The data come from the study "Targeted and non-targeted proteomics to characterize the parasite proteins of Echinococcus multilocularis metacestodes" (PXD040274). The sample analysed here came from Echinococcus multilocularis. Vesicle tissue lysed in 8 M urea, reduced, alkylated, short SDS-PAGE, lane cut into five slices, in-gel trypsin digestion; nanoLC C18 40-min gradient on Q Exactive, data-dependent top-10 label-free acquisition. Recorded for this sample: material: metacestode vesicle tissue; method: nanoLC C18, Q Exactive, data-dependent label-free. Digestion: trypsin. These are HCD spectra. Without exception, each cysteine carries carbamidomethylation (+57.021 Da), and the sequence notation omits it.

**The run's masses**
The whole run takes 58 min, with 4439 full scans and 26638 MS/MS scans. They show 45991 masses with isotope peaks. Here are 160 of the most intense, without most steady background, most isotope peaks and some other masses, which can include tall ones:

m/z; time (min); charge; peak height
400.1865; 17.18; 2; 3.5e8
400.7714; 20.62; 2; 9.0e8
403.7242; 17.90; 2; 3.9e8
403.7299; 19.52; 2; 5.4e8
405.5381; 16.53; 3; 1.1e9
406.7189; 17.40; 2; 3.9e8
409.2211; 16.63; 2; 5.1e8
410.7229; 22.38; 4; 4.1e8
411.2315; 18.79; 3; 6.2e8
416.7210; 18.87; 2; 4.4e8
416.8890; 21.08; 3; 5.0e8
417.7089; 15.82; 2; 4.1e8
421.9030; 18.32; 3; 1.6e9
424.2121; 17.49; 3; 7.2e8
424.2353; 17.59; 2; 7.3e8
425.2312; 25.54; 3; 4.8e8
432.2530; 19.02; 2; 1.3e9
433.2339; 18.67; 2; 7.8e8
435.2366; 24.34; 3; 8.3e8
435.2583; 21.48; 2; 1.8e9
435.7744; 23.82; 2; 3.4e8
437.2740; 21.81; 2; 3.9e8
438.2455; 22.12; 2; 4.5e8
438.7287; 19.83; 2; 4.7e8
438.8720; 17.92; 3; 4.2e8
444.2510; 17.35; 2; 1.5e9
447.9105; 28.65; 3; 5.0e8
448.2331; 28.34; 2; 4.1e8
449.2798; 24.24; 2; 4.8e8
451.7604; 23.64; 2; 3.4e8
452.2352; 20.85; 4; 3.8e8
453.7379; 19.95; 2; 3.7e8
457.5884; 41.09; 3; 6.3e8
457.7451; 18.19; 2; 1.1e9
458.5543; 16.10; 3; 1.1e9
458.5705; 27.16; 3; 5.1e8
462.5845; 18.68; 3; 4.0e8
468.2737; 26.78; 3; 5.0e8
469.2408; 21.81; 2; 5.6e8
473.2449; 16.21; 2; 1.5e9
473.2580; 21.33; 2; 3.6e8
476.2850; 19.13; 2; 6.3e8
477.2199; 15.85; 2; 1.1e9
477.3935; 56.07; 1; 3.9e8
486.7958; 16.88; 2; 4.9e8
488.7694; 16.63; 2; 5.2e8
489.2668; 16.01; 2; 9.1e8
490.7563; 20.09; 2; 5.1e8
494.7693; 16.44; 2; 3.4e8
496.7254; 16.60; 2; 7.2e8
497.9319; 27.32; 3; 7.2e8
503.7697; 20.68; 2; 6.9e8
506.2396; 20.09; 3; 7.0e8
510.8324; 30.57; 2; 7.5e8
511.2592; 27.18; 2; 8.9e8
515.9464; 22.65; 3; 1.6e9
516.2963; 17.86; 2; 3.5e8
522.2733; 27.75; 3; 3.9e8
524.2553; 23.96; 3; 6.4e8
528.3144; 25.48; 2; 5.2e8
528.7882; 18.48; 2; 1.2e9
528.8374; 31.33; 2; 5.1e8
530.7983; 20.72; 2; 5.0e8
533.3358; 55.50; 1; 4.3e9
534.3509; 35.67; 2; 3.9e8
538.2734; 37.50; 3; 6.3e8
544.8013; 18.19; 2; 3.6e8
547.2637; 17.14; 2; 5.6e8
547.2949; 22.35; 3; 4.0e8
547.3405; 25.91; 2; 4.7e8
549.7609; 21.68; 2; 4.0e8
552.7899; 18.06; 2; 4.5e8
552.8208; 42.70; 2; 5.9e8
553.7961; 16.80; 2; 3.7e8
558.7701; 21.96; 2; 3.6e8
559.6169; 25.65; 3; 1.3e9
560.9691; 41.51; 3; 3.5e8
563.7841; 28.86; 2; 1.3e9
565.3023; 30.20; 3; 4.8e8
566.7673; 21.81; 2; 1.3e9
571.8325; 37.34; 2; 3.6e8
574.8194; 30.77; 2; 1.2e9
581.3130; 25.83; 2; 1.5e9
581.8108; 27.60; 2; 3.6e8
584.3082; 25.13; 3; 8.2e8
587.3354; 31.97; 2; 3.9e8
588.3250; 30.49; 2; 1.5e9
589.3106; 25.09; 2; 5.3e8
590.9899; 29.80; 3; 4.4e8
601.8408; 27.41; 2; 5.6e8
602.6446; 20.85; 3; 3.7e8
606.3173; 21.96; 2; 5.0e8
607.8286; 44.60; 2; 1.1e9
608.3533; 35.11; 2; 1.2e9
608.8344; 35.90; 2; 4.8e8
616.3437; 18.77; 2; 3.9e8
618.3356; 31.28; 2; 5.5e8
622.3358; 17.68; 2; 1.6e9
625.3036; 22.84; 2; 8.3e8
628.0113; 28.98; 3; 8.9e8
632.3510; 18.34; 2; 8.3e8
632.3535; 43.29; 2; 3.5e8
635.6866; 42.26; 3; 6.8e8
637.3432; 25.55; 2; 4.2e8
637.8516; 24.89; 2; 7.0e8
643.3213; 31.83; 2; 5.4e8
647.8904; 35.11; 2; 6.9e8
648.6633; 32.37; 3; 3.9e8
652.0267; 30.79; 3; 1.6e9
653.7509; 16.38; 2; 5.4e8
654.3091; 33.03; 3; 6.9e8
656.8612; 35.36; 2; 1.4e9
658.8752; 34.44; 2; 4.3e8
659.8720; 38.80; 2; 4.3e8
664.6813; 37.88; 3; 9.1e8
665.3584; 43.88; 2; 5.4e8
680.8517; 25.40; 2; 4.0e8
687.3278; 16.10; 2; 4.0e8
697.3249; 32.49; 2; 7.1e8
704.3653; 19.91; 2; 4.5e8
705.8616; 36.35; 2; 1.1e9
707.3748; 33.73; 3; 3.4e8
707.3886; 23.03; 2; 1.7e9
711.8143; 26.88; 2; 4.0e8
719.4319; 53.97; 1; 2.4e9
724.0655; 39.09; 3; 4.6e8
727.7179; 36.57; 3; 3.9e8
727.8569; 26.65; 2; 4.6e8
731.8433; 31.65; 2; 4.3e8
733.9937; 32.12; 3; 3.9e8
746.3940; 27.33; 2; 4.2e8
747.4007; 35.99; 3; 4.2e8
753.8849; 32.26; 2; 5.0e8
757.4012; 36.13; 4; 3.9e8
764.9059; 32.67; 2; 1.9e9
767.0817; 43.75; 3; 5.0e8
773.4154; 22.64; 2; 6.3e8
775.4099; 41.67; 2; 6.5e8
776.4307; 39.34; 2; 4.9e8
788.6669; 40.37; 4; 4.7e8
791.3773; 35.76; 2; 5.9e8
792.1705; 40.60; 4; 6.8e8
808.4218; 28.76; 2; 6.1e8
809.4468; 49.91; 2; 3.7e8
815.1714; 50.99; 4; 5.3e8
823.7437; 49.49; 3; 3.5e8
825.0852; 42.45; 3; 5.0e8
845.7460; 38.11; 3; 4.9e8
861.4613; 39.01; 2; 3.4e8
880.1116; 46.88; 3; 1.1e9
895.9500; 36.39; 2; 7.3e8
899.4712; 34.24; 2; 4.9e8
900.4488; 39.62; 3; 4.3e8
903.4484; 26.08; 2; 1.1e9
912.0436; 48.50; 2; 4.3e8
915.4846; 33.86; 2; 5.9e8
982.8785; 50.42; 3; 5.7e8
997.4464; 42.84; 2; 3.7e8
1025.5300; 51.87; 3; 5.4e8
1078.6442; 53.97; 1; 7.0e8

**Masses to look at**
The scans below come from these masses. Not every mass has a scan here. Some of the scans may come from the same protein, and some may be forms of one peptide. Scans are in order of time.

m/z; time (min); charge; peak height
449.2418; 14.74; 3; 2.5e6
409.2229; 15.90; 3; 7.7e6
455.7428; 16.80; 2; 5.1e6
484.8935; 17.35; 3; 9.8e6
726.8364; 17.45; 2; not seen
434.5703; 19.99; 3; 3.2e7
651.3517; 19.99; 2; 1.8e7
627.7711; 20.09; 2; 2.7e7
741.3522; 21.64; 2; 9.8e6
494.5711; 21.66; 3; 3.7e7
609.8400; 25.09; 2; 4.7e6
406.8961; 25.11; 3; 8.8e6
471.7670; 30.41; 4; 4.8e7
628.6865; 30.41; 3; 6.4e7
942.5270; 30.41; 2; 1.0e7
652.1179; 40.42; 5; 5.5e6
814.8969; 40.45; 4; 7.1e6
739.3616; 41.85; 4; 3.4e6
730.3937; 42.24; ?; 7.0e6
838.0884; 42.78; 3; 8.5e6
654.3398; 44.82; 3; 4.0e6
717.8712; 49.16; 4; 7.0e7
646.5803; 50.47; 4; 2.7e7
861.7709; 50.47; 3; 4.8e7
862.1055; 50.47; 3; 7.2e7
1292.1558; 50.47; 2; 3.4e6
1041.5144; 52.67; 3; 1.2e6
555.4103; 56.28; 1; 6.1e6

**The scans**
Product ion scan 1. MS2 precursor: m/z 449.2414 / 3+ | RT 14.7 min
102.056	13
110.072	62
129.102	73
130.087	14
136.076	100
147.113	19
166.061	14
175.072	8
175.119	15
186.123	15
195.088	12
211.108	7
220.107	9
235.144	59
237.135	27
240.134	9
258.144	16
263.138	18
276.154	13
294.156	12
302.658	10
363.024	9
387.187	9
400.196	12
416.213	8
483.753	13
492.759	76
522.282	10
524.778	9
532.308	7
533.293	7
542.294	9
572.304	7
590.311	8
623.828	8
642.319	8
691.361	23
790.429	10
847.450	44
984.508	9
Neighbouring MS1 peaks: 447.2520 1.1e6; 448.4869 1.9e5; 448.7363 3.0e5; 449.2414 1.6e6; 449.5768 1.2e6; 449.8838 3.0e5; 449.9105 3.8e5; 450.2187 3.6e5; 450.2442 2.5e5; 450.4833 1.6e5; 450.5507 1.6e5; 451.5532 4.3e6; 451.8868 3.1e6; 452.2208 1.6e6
ID: VYVHGVTGKEEK - 0.99
From: Major egg antigen p40 (onco2, B5BV14)
Peak assignments: 102.056 is E immonium; 110.072 is H immonium; 129.102 is y1-H2O+; 130.087 is y1-NH3+; 136.076 is Y immonium; 147.113 is y1+; 186.123 is internal-GK; 195.088 is internal-HG; 235.144 is a2+; 237.135 is internal-VH; 258.144 is y2-H2O+; 263.138 is b2+; 276.154 is y2+; 294.156 is internal-VHG; 387.187 is y3-H2O+; 400.196 is internal-YVH; 416.213 is internal-TGKE; 483.753 is y9-H2O++; 492.759 is y9++; 533.293 is y4+; 542.294 is y10++; 572.304 is y5-H2O+; 590.311 is y5+; 623.828 is y11++; 691.361 is y6+; 790.429 is y7+; 847.450 is y8+; 984.508 is y9+

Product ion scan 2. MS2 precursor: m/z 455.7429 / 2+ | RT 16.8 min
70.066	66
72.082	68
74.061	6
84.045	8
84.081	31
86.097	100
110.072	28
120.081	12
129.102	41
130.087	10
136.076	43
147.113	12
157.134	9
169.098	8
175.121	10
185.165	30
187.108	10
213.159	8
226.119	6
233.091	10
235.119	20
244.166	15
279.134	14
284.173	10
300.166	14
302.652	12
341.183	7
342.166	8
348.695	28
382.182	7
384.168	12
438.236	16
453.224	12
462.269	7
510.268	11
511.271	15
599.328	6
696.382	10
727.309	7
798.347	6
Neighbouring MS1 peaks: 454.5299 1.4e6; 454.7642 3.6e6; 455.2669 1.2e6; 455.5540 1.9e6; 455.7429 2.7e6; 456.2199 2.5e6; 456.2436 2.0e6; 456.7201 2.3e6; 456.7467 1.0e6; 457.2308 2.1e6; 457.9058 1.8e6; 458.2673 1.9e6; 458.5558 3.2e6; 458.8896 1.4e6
ID: VDPHFAPK - 0.99
From: Major egg antigen p40 (onco2, B5BV14)
Peak assignments: 70.066 is P immonium; 72.082 is V immonium; 84.081 is K-NH3 immonium; 110.072 is H immonium; 120.081 is F immonium; 129.102 is y1-H2O+; 130.087 is y1-NH3+; 147.113 is y1+; 187.108 is a2+; 244.166 is y2+; 300.166 is y5++; 348.695 is y6++; 453.224 is internal-PHFA; 462.269 is y4+; 599.328 is y5+; 696.382 is y6+

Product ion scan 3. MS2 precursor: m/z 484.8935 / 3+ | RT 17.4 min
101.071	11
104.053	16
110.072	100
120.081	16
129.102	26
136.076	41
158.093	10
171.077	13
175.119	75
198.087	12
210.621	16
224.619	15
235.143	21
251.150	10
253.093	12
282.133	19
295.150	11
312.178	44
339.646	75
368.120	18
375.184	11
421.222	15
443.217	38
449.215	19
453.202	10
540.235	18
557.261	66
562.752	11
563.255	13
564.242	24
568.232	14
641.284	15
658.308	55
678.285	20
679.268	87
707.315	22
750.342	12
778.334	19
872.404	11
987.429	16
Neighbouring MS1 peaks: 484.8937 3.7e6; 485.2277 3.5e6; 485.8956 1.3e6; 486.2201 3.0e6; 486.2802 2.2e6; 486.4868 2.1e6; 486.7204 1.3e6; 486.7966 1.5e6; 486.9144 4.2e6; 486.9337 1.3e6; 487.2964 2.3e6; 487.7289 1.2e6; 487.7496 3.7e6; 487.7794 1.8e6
ID: QSLHDDVTNMHR - 0.99
From: Major egg antigen p40 (onco2, B5BV14)
Peak assignments: 101.071 is a1+; 104.053 is M immonium; 110.072 is H immonium; 158.093 is y1-NH3+; 175.119 is y1+; 198.087 is b2-H2O+; 224.619 is b4-H2O++; 251.150 is internal-LH; 253.093 is internal-HD; 282.133 is b5-H2O++; 295.150 is y2-NH3+; 312.178 is y2+; 339.646 is b6-H2O++; 368.120 is internal-HDD; 443.217 is y3+; 449.215 is b4-NH3+; 540.235 is y4-NH3+; 557.261 is y4+; 562.752 is y9++; 563.255 is b5-H2O+; 564.242 is b5-NH3+; 641.284 is y5-NH3+; 658.308 is y5+; 678.285 is b6-H2O+; 679.268 is b6-NH3+; 778.334 is b7-NH3+; 872.404 is y7+; 987.429 is y8+

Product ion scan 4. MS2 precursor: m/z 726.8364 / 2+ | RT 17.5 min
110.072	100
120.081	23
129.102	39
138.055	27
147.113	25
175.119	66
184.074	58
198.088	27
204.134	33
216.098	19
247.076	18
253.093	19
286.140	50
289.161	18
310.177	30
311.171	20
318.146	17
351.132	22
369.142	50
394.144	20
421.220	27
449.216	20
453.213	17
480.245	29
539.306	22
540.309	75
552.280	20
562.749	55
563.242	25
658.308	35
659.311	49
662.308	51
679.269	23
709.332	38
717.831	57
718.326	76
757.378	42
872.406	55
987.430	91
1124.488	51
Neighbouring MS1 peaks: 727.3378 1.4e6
The same neutral mass as scan 3, in a different charge state and at about the same time. Shared peaks include that scan's y1+, y5+, y7+, y8+ and y9++.
ID: QSLHDDVTNMHR - 0.99
From: Major egg antigen p40 (onco2, B5BV14)
Peak assignments: 110.072 is H immonium; 175.119 is y1+; 198.088 is b2-H2O+; 216.098 is b2+; 253.093 is internal-HD; 311.171 is b3-H2O+; 449.216 is b4-NH3+; 453.213 is internal-SLHD; 562.749 is y9++; 658.308 is y5+; 679.269 is b6-NH3+; 717.831 is precursor-H2O++; 718.326 is precursor-NH3++; 757.378 is y6+; 872.406 is y7+; 987.430 is y8+; 1124.488 is y9+

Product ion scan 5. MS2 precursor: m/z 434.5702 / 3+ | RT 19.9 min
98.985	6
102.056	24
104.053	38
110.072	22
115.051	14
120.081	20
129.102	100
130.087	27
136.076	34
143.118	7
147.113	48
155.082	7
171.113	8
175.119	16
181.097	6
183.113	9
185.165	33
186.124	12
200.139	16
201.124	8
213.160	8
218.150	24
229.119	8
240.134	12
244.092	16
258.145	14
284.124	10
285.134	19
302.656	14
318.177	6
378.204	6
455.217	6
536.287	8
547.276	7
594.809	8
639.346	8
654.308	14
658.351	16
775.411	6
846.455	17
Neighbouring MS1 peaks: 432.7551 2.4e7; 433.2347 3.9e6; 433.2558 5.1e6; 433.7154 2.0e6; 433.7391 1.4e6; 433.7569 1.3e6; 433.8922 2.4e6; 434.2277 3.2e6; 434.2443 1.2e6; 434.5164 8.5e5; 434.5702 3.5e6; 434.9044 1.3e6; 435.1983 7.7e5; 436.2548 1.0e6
ID: LGGEVAEKELEK - 0.90
From: Expressed protein (EmuJ_000990300, A0A068YFT6)
Peak assignments: 102.056 is E immonium; 129.102 is y1-H2O+; 130.087 is y1-NH3+; 143.118 is a2+; 147.113 is y1+; 171.113 is b2+; 200.139 is a3+; 244.092 is internal-GGE; 258.145 is y2-H2O+; 594.809 is y11++; 775.411 is y6+; 846.455 is y7+

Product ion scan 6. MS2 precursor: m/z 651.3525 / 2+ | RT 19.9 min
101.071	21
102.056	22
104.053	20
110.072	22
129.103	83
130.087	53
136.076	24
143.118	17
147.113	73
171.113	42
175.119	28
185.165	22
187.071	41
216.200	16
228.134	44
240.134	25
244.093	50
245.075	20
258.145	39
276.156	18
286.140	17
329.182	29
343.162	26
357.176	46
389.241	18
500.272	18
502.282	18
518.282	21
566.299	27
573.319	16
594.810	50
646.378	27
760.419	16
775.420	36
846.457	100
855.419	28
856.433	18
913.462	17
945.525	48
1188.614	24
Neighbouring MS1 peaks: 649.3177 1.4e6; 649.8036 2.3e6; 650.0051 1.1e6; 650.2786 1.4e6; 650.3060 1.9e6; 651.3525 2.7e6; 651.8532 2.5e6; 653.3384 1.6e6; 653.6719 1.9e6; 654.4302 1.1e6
Same neutral mass as scan 5, at another charge and at about the same time. Recurring here: that scan's b2+, y1+, y6+, y7+ and y11++.
ID: LGGEVAEKELEK - 0.99
From: Expressed protein (EmuJ_000990300, A0A068YFT6)
Peak assignments: 102.056 is E immonium; 129.103 is y1-H2O+; 130.087 is y1-NH3+; 143.118 is a2+; 147.113 is y1+; 171.113 is b2+; 187.071 is internal-GE; 228.134 is b3+; 244.093 is internal-GGE; 258.145 is y2-H2O+; 276.156 is y2+; 286.140 is internal-GEV; 329.182 is a4+; 343.162 is internal-GGEV; 357.176 is b4+; 389.241 is y3+; 500.272 is y4-H2O+; 518.282 is y4+; 566.299 is y10++; 594.810 is y11++; 646.378 is y5+; 775.420 is y6+; 846.457 is y7+; 913.462 is b9+; 945.525 is y8+; 1188.614 is y11+

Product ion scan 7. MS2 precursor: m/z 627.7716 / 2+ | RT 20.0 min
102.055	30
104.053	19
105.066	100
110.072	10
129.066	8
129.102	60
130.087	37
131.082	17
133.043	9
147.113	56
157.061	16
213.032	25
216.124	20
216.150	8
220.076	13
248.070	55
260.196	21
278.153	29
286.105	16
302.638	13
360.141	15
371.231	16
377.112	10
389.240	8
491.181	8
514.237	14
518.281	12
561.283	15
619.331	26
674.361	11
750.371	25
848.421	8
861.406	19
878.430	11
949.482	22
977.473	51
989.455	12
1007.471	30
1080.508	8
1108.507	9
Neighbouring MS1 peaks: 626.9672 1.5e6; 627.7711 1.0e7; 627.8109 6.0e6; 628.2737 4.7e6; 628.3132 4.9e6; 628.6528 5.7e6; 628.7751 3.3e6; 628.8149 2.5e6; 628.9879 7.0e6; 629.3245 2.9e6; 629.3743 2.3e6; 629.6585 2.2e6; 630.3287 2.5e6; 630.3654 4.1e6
ID: SCEQMTEELK - 0.99
From: Expressed protein (EmuJ_000990300, A0A068YFT6)
Peak assignments: 102.055 is E immonium; 104.053 is M immonium; 129.102 is y1-H2O+; 130.087 is y1-NH3+; 133.043 is C(cam) immonium; 147.113 is y1+; 220.076 is a2+; 248.070 is b2+; 260.196 is y2+; 360.141 is internal-TEE; 371.231 is y3-H2O+; 377.112 is b3+; 389.240 is y3+; 491.181 is internal-MTEE; 518.281 is y4+; 619.331 is y5+; 750.371 is y6+; 861.406 is y7-NH3+; 878.430 is y7+; 989.455 is y8-H2O+; 1007.471 is y8+

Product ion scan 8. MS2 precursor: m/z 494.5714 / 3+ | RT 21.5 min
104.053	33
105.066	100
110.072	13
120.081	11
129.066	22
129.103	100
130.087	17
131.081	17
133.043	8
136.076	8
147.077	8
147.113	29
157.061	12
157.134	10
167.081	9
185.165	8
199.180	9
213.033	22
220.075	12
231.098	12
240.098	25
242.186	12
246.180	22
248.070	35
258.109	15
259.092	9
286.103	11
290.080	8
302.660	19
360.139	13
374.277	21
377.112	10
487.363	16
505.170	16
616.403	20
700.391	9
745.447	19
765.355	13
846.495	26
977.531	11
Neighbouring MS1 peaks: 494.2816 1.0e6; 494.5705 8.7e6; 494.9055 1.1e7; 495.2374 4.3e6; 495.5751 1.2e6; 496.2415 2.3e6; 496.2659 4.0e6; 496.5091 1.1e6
Against scan 7, the neutral mass is about 227.16 Da heavier. Recurring here: that scan's b2+, b3+ and y1+. Shifted by that mass: scan 7's y2+ to 487.363 (y4+ here), y3+ to 616.403 (y5+ here), y4+ to 745.447 (y6+ here), y5+ to 846.495 (y7+ here), y6+ to 977.531 (y8+ here).
ID: SCEQMTEELKVK - 0.99
From: Expressed protein (EmuJ_000990300, A0A068YFT6)
Peak assignments: 104.053 is M immonium; 129.103 is y1-H2O+; 130.087 is y1-NH3+; 133.043 is C(cam) immonium; 147.113 is y1+; 220.075 is a2+; 246.180 is y2+; 248.070 is b2+; 360.139 is internal-TEE; 374.277 is y3+; 377.112 is b3+; 487.363 is y4+; 505.170 is b4+; 616.403 is y5+; 745.447 is y6+; 846.495 is y7+; 977.531 is y8+

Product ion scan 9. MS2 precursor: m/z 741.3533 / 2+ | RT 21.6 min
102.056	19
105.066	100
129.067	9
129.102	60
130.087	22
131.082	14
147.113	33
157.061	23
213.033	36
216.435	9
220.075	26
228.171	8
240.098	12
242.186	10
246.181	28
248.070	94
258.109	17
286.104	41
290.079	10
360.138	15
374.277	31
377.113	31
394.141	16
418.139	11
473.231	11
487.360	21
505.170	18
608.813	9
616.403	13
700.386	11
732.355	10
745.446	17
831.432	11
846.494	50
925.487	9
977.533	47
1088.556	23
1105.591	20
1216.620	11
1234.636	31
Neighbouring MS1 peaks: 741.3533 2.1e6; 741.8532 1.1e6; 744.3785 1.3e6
Same neutral mass as scan 8, at another charge and at about the same time. Recurring here: scan 8's y1+, y2+, y3+, y4+, y5+, y6+, y7+ and y8+.
ID: SCEQMTEELKVK - 0.99
From: Expressed protein (EmuJ_000990300, A0A068YFT6)
Peak assignments: 102.056 is E immonium; 129.102 is y1-H2O+; 130.087 is y1-NH3+; 147.113 is y1+; 220.075 is a2+; 228.171 is y2-H2O+; 240.098 is internal-EQ-H2O; 242.186 is internal-LK; 246.181 is y2+; 248.070 is b2+; 258.109 is internal-EQ; 290.079 is internal-CE; 360.138 is internal-TEE; 374.277 is y3+; 377.113 is b3+; 418.139 is internal-CEQ; 487.360 is y4+; 505.170 is b4+; 608.813 is y10-H2O++; 616.403 is y5+; 745.446 is y6+; 846.494 is y7+; 977.533 is y8+; 1088.556 is y9-NH3+; 1105.591 is y9+; 1216.620 is y10-H2O+; 1234.636 is y10+

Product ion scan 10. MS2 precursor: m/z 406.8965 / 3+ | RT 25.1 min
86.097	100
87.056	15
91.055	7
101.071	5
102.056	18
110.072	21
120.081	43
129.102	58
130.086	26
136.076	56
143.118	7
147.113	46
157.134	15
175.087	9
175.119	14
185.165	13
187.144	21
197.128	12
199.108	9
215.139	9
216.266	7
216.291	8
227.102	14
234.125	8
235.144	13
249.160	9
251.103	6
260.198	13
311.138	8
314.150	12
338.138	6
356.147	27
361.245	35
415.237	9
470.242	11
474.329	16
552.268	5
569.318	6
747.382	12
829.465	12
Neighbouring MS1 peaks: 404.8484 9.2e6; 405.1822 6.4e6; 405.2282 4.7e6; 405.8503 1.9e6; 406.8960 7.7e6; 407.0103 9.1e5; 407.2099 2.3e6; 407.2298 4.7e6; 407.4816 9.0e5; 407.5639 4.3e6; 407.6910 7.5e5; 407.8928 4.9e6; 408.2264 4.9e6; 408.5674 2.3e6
ID: NFKPEEITIK - 0.99
From: Major egg antigen p40 (onco2, B5BV14)
Peak assignments: 86.097 is L/I immonium; 87.056 is a1+; 102.056 is E immonium; 120.081 is F immonium; 129.102 is y1-H2O+; 130.086 is y1-NH3+; 147.113 is y1+; 187.144 is internal-IT-CO; 197.128 is internal-IT-H2O; 199.108 is internal-PE-CO; 215.139 is internal-IT; 227.102 is internal-PE; 234.125 is a2+; 260.198 is y2+; 356.147 is internal-PEE; 361.245 is y3+; 415.237 is y7++; 470.242 is b4-NH3+; 474.329 is y4+; 829.465 is y7+

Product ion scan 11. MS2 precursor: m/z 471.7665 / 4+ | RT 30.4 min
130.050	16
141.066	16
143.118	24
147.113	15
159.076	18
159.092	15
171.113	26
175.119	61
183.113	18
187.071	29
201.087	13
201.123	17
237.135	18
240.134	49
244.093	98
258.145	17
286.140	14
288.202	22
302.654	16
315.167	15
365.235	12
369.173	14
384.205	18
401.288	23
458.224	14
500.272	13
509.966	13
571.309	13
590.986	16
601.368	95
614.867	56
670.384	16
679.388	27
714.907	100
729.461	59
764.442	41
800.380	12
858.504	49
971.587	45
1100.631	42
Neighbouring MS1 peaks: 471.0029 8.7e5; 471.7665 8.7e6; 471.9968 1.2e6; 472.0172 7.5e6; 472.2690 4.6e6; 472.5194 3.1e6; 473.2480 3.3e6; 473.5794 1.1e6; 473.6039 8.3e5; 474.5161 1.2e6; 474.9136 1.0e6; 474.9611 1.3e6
Compared with scan 6, this peptide measures about 582.35 Da heavier. The peaks in common include that scan's b2+. Shifted by that mass: scan 6's y1+ to 729.461 (y6+ here), y2+ to 858.504 (y7+ here), y3+ to 971.587 (y8+ here), y4+ to 1100.631 (y9+ here).
ID: LGGEVAEKELEKEALLR - 0.99
From: Expressed protein (EmuJ_000990300, A0A068YFT6)
Peak assignments: 143.118 is a2+; 159.076 is internal-GE-CO; 171.113 is b2+; 175.119 is y1+; 187.071 is internal-GE; 201.087 is internal-AE; 240.134 is internal-EK-H2O; 244.093 is internal-GGE; 258.145 is internal-EK; 286.140 is internal-GEV; 288.202 is y2+; 365.235 is y6++; 384.205 is b8-NH3++; 401.288 is y3+; 458.224 is internal-AEKE; 500.272 is internal-EKEL; 509.966 is y13+++; 590.986 is y16+++; 601.368 is y5+; 614.867 is y10++; 670.384 is y11-H2O++; 679.388 is y11++; 714.907 is y12++; 729.461 is y6+; 764.442 is y13++; 858.504 is y7+; 971.587 is y8+; 1100.631 is y9+

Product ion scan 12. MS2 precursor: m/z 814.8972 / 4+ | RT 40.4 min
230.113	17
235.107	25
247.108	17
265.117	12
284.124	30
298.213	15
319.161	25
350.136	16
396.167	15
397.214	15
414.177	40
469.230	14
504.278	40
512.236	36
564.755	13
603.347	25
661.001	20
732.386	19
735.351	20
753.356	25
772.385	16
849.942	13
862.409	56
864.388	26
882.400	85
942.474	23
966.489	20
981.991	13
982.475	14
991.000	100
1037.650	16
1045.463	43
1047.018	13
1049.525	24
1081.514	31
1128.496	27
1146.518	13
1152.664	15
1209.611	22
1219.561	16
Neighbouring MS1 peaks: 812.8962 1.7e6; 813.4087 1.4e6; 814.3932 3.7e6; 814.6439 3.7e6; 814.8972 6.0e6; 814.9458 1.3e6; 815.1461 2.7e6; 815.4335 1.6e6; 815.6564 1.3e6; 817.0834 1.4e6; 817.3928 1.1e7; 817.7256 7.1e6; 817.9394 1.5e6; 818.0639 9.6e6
ID: EFHPELEYTQPGELDFLKDAYEVGKDGK via the M+2 peak - 0.99
From: Major egg antigen p40 (onco2, B5BV14)
Peak assignments: 230.113 is internal-TQ; 235.107 is internal-AY; 247.108 is internal-YT-H2O; 265.117 is internal-YT; 284.124 is internal-PGE; 319.161 is y3+; 350.136 is internal-DAY; 396.167 is b3-H2O+; 414.177 is b3+; 469.230 is internal-PELE; 504.278 is y5+; 512.236 is internal-PGELD; 564.755 is b9-H2O++; 603.347 is y6+; 661.001 is y18+++; 732.386 is y7+; 735.351 is b6-H2O+; 753.356 is b6+; 864.388 is b7-H2O+; 882.400 is b7+; 942.474 is y17++; 966.489 is y9+; 981.991 is y18-H2O++; 991.000 is y18++; 1045.463 is b8+; 1081.514 is y10+; 1128.496 is b9-H2O+; 1146.518 is b9+; 1209.611 is y11+

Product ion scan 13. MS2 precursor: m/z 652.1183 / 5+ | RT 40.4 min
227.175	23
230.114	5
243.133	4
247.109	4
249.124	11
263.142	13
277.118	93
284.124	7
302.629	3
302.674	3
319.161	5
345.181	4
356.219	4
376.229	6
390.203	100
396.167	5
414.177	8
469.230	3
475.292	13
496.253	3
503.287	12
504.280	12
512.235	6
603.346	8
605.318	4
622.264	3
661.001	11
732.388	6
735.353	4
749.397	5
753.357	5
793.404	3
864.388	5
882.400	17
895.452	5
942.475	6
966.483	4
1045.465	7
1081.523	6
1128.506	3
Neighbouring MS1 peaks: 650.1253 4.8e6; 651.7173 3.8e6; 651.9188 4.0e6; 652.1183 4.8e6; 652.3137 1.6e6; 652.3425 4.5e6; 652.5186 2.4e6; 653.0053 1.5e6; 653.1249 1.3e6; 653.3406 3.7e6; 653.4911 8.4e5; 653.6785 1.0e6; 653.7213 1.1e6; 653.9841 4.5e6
ID: EFHPELEYTQPGELDFLKDAYEVGKDGK via the M+2 peak - 0.98
From: Major egg antigen p40 (onco2, B5BV14)
Peak assignments: 230.114 is internal-TQ; 243.133 is internal-EL; 249.124 is a2+; 277.118 is b2+; 284.124 is internal-PGE; 319.161 is y3+; 396.167 is b3-H2O+; 414.177 is b3+; 469.230 is internal-PELE; 504.280 is y5+; 512.235 is internal-PGELD; 603.346 is y6+; 622.264 is b5-H2O+; 661.001 is y18+++; 732.388 is y7+; 735.353 is b6-H2O+; 753.357 is b6+; 864.388 is b7-H2O+; 882.400 is b7+; 895.452 is y8+; 942.475 is y17++; 966.483 is y9+; 1045.465 is b8+; 1081.523 is y10+; 1128.506 is b9-H2O+

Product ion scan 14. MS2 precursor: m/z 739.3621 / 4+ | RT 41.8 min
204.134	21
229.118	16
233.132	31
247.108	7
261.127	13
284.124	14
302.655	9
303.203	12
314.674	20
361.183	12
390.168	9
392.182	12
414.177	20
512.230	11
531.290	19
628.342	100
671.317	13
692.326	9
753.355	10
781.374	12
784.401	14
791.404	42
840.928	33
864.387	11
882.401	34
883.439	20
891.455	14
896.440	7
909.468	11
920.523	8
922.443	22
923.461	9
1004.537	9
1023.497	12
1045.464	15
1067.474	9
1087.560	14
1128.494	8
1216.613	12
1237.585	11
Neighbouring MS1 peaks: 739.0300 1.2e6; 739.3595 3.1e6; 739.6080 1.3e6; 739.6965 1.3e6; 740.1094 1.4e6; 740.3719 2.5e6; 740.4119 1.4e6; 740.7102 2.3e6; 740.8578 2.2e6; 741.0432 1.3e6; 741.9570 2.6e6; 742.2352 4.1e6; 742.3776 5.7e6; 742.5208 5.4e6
ID: EFHPELEYTQPGELDFLKDAYEVGK - 0.90
From: Major egg antigen p40 (onco2, B5BV14)
Peak assignments: 204.134 is y2+; 284.124 is internal-PGE; 303.203 is y3+; 414.177 is b3+; 753.355 is b6+; 781.374 is y7+; 840.928 is y15++; 864.387 is b7-H2O+; 882.401 is b7+; 891.455 is y8-H2O+; 896.440 is y16-NH3++; 909.468 is y8+; 1004.537 is y9-H2O+; 1045.464 is b8+; 1128.494 is b9-H2O+
Apparently also in the isolation window: DLYSNVVLSGGSTMYPGIADR (3+), giving 229.118 is b2+; 361.183 is y3+; 392.182 is b3+; 531.290 is y5+; 628.342 is y6+; 692.326 is b6+; 791.404 is y7+; 922.443 is y8+; 1023.497 is y9+

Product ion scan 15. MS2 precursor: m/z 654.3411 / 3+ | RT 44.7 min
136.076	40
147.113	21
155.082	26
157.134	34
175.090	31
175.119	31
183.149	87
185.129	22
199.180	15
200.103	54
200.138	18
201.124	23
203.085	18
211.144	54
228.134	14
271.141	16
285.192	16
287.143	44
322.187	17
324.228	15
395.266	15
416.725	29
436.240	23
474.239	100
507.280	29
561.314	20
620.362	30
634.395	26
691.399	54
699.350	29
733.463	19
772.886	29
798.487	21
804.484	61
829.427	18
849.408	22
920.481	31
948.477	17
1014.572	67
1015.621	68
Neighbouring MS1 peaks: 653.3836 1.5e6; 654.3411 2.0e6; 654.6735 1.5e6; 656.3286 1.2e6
ID: (+42.01)-MLIFPVRDDRDLWSR - 0.90
From: Major egg antigen p40 (onco2, B5BV14)
Peak assignments: 175.119 is y1+; 287.143 is b2+; 416.725 is y6++; 474.239 is y7++; 561.314 is y4+; 699.350 is y11-NH3++; 772.886 is y12-NH3++; 829.427 is y13-NH3++

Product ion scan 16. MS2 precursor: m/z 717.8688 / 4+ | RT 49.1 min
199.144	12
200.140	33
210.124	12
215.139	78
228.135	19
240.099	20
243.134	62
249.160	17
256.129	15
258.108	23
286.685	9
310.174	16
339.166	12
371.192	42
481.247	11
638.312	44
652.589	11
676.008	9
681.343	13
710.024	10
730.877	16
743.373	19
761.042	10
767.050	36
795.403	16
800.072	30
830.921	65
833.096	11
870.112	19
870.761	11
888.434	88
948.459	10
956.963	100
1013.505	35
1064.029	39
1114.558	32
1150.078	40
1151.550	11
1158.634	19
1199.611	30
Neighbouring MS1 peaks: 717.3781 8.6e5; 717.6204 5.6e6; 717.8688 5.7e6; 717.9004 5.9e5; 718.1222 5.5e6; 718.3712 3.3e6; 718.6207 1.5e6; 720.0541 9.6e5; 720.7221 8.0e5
ID: IEQVVATTLHDAEVVATEMEELRQR via the M+1 peak - 0.99
From: Expressed protein (EmuJ_000990300, A0A068YFT6)
Peak assignments: 199.144 is internal-VV; 200.140 is internal-QV-CO; 215.139 is a2+; 228.135 is internal-QV; 240.099 is internal-EQ-H2O; 243.134 is b2+; 258.108 is internal-EQ; 286.685 is y4++; 371.192 is b3+; 481.247 is y7++; 638.312 is y16+++; 676.008 is y17+++; 681.343 is y11++; 730.877 is y12++; 743.373 is y19+++; 767.050 is y20+++; 795.403 is y13++; 800.072 is y21+++; 830.921 is y14++; 833.096 is y22+++; 888.434 is y15++; 948.459 is y16-NH3++; 956.963 is y16++; 1013.505 is y17++; 1064.029 is y18++; 1114.558 is y19++; 1150.078 is y20++; 1199.611 is y21++

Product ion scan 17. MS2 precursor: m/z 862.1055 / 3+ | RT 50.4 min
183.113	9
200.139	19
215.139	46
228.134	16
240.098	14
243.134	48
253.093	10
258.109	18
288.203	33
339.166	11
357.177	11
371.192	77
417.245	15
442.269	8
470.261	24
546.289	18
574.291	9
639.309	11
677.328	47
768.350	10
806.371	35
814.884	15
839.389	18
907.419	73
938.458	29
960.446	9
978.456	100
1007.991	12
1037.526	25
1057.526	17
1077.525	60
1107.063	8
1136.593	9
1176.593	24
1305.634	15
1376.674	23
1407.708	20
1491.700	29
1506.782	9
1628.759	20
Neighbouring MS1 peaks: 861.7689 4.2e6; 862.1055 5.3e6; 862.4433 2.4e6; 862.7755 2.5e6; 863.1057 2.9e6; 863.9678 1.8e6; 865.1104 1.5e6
ID: IEQVVATTLHDAEVVATEMEELR via the M+1 peak - 0.99
From: Expressed protein (EmuJ_000990300, A0A068YFT6)
Peak assignments: 200.139 is internal-QV-CO; 215.139 is a2+; 228.134 is internal-QV; 240.098 is internal-EQ-H2O; 243.134 is b2+; 253.093 is internal-HD; 258.109 is internal-EQ; 288.203 is y2+; 339.166 is y5++; 357.177 is internal-EQV; 371.192 is b3+; 417.245 is y3+; 442.269 is a4+; 470.261 is b4+; 546.289 is y4+; 677.328 is y5+; 806.371 is y6+; 814.884 is y14++; 907.419 is y7+; 960.446 is y8-H2O+; 978.456 is y8+; 1007.991 is y18++; 1057.526 is y19++; 1077.525 is y9+; 1107.063 is y20++; 1176.593 is y10+; 1305.634 is y11+; 1376.674 is y12+; 1407.708 is b13+; 1491.700 is y13+; 1506.782 is b14+; 1628.759 is y14+

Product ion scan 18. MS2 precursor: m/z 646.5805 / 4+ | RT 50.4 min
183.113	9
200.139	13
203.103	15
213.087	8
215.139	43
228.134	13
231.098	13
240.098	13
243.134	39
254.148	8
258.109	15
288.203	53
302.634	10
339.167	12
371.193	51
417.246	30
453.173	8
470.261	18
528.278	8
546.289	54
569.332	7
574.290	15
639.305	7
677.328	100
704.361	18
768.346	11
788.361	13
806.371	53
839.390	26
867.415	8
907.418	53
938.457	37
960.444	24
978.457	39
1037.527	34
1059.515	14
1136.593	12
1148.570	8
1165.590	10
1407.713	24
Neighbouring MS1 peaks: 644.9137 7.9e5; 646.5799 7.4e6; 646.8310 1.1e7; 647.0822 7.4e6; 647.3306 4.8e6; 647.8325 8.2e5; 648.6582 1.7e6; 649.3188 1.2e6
ID: IEQVVATTLHDAEVVATEMEELR - 0.99
From: Expressed protein (EmuJ_000990300, A0A068YFT6)
Peak assignments: 200.139 is internal-QV-CO; 203.103 is internal-TT; 213.087 is internal-TE-H2O; 215.139 is a2+; 228.134 is internal-QV; 231.098 is internal-TE; 240.098 is internal-EQ-H2O; 243.134 is b2+; 258.109 is internal-EQ; 288.203 is y2+; 339.167 is y5++; 371.193 is b3+; 417.246 is y3+; 453.173 is internal-HDAE; 470.261 is b4+; 528.278 is y4-H2O+; 546.289 is y4+; 569.332 is b5+; 677.328 is y5+; 704.361 is b13++; 788.361 is y6-H2O+; 806.371 is y6+; 907.418 is y7+; 960.444 is y8-H2O+; 978.457 is y8+; 1059.515 is y9-H2O+; 1407.713 is b13+

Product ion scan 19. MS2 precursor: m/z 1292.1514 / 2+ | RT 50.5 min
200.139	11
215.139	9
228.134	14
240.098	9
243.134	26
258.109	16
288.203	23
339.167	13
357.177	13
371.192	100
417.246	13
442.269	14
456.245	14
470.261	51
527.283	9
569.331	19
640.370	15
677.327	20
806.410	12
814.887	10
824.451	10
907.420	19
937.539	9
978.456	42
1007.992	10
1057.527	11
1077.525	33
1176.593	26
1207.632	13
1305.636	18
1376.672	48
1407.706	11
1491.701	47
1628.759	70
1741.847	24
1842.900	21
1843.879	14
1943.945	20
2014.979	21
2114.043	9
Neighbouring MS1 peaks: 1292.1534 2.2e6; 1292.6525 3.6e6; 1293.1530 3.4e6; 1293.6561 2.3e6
Same neutral mass as scan 18, in a different charge state and at about the same time. Recurring here: scan 18's b4+, b5+, b13+, y2+, y3+, y5+, y7+ and y8+.
ID: IEQVVATTLHDAEVVATEMEELR - 0.99
From: Expressed protein (EmuJ_000990300, A0A068YFT6)
Peak assignments: 200.139 is internal-QV-CO; 215.139 is a2+; 228.134 is internal-QV; 240.098 is internal-EQ-H2O; 243.134 is b2+; 258.109 is internal-EQ; 288.203 is y2+; 339.167 is internal-EQV-H2O; 357.177 is internal-EQV; 371.192 is b3+; 417.246 is y3+; 442.269 is a4+; 456.245 is internal-EQVV; 470.261 is b4+; 569.331 is b5+; 640.370 is b6+; 677.327 is y5+; 814.887 is y14++; 824.451 is b8-H2O+; 907.420 is y7+; 937.539 is b9-H2O+; 978.456 is y8+; 1007.992 is y18++; 1057.527 is y19++; 1077.525 is y9+; 1176.593 is y10+; 1207.632 is b11+; 1305.636 is y11+; 1376.672 is y12+; 1407.706 is b13+; 1491.701 is y13+; 1628.759 is y14+; 1741.847 is y15+; 1842.900 is y16+; 1943.945 is y17+; 2014.979 is y18+; 2114.043 is y19+

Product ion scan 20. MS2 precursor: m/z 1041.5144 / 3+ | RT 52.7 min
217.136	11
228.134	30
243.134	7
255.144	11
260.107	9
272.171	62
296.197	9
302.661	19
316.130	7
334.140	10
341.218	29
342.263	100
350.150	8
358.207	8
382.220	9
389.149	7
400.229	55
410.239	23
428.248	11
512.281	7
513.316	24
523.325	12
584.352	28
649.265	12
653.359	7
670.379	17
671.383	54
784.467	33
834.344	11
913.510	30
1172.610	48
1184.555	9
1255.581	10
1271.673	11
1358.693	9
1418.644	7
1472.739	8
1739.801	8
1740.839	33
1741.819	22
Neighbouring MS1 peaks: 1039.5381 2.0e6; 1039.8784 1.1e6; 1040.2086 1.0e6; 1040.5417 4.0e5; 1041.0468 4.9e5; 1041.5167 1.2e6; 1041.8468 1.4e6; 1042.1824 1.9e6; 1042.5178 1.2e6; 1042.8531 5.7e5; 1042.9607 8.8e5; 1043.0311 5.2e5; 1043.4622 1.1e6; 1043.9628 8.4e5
ID: NLLSLEPFSAMDNAFNSVMQELSAIQPR - 0.99
From: Major egg antigen p40 (onco2, B5BV14)
Peak assignments: 228.134 is b2+; 243.134 is internal-LE; 255.144 is y2-NH3+; 260.107 is internal-MQ; 272.171 is y2+; 341.218 is b3+; 382.220 is y3-H2O+; 389.149 is internal-MQE; 400.229 is y3+; 410.239 is b4-H2O+; 428.248 is b4+; 512.281 is y9-H2O++; 513.316 is y4+; 523.325 is b5-H2O+; 584.352 is y5+; 649.265 is internal-PFSAMD; 670.379 is b6+; 671.383 is y6+; 784.467 is y7+; 913.510 is y8+; 1172.610 is y10+; 1271.673 is y11+; 1472.739 is y13+

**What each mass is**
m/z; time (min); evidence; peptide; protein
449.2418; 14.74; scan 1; VYVHGVTGKEEK; onco2
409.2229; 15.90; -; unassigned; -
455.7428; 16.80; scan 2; VDPHFAPK; onco2
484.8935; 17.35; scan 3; QSLHDDVTNMHR; onco2
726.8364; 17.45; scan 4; QSLHDDVTNMHR; onco2
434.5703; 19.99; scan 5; LGGEVAEKELEK; Expressed protein (A0A068YFT6)
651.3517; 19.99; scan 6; LGGEVAEKELEK; Expressed protein (A0A068YFT6)
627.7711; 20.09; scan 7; SCEQMTEELK; Expressed protein (A0A068YFT6)
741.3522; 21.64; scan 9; SCEQMTEELKVK; Expressed protein (A0A068YFT6)
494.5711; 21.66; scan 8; SCEQMTEELKVK; Expressed protein (A0A068YFT6)
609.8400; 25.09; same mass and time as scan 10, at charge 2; NFKPEEITIK; onco2
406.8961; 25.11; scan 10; NFKPEEITIK; onco2
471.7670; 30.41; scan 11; LGGEVAEKELEKEALLR; Expressed protein (A0A068YFT6)
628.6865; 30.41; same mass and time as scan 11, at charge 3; LGGEVAEKELEKEALLR; Expressed protein (A0A068YFT6)
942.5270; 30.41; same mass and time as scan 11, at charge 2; LGGEVAEKELEKEALLR; Expressed protein (A0A068YFT6)
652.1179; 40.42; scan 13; EFHPELEYTQPGELDFLKDAYEVGKDGK via the M+2 peak; onco2
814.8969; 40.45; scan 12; EFHPELEYTQPGELDFLKDAYEVGKDGK via the M+2 peak; onco2
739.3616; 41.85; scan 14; EFHPELEYTQPGELDFLKDAYEVGK; onco2
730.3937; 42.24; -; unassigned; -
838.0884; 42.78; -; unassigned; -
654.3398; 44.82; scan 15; (+42.01)-MLIFPVRDDRDLWSR; onco2
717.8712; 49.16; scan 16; IEQVVATTLHDAEVVATEMEELRQR via the M+1 peak; Expressed protein (A0A068YFT6)
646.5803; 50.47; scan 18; IEQVVATTLHDAEVVATEMEELR; Expressed protein (A0A068YFT6)
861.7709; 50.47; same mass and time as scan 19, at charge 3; IEQVVATTLHDAEVVATEMEELR; Expressed protein (A0A068YFT6)
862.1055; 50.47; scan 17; IEQVVATTLHDAEVVATEMEELR via the M+1 peak; Expressed protein (A0A068YFT6)
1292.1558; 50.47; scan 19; IEQVVATTLHDAEVVATEMEELR; Expressed protein (A0A068YFT6)
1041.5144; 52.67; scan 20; NLLSLEPFSAMDNAFNSVMQELSAIQPR; onco2
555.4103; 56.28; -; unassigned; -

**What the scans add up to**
- Scans 1, 2, 3, 4, 10, 12, 13, 14, 15 and 20: 8 peptides of Major egg antigen p40 (onco2, B5BV14). These scans cover residues 1-15, 44-111, 122-131, 241-248 and 259-270 of its 314 residues.
- Scans 5, 6, 7, 8, 9, 11, 16, 17, 18 and 19: 6 peptides of Expressed protein (EmuJ_000990300, A0A068YFT6). These scans cover residues 273-301 and 312-336 of its 395 residues.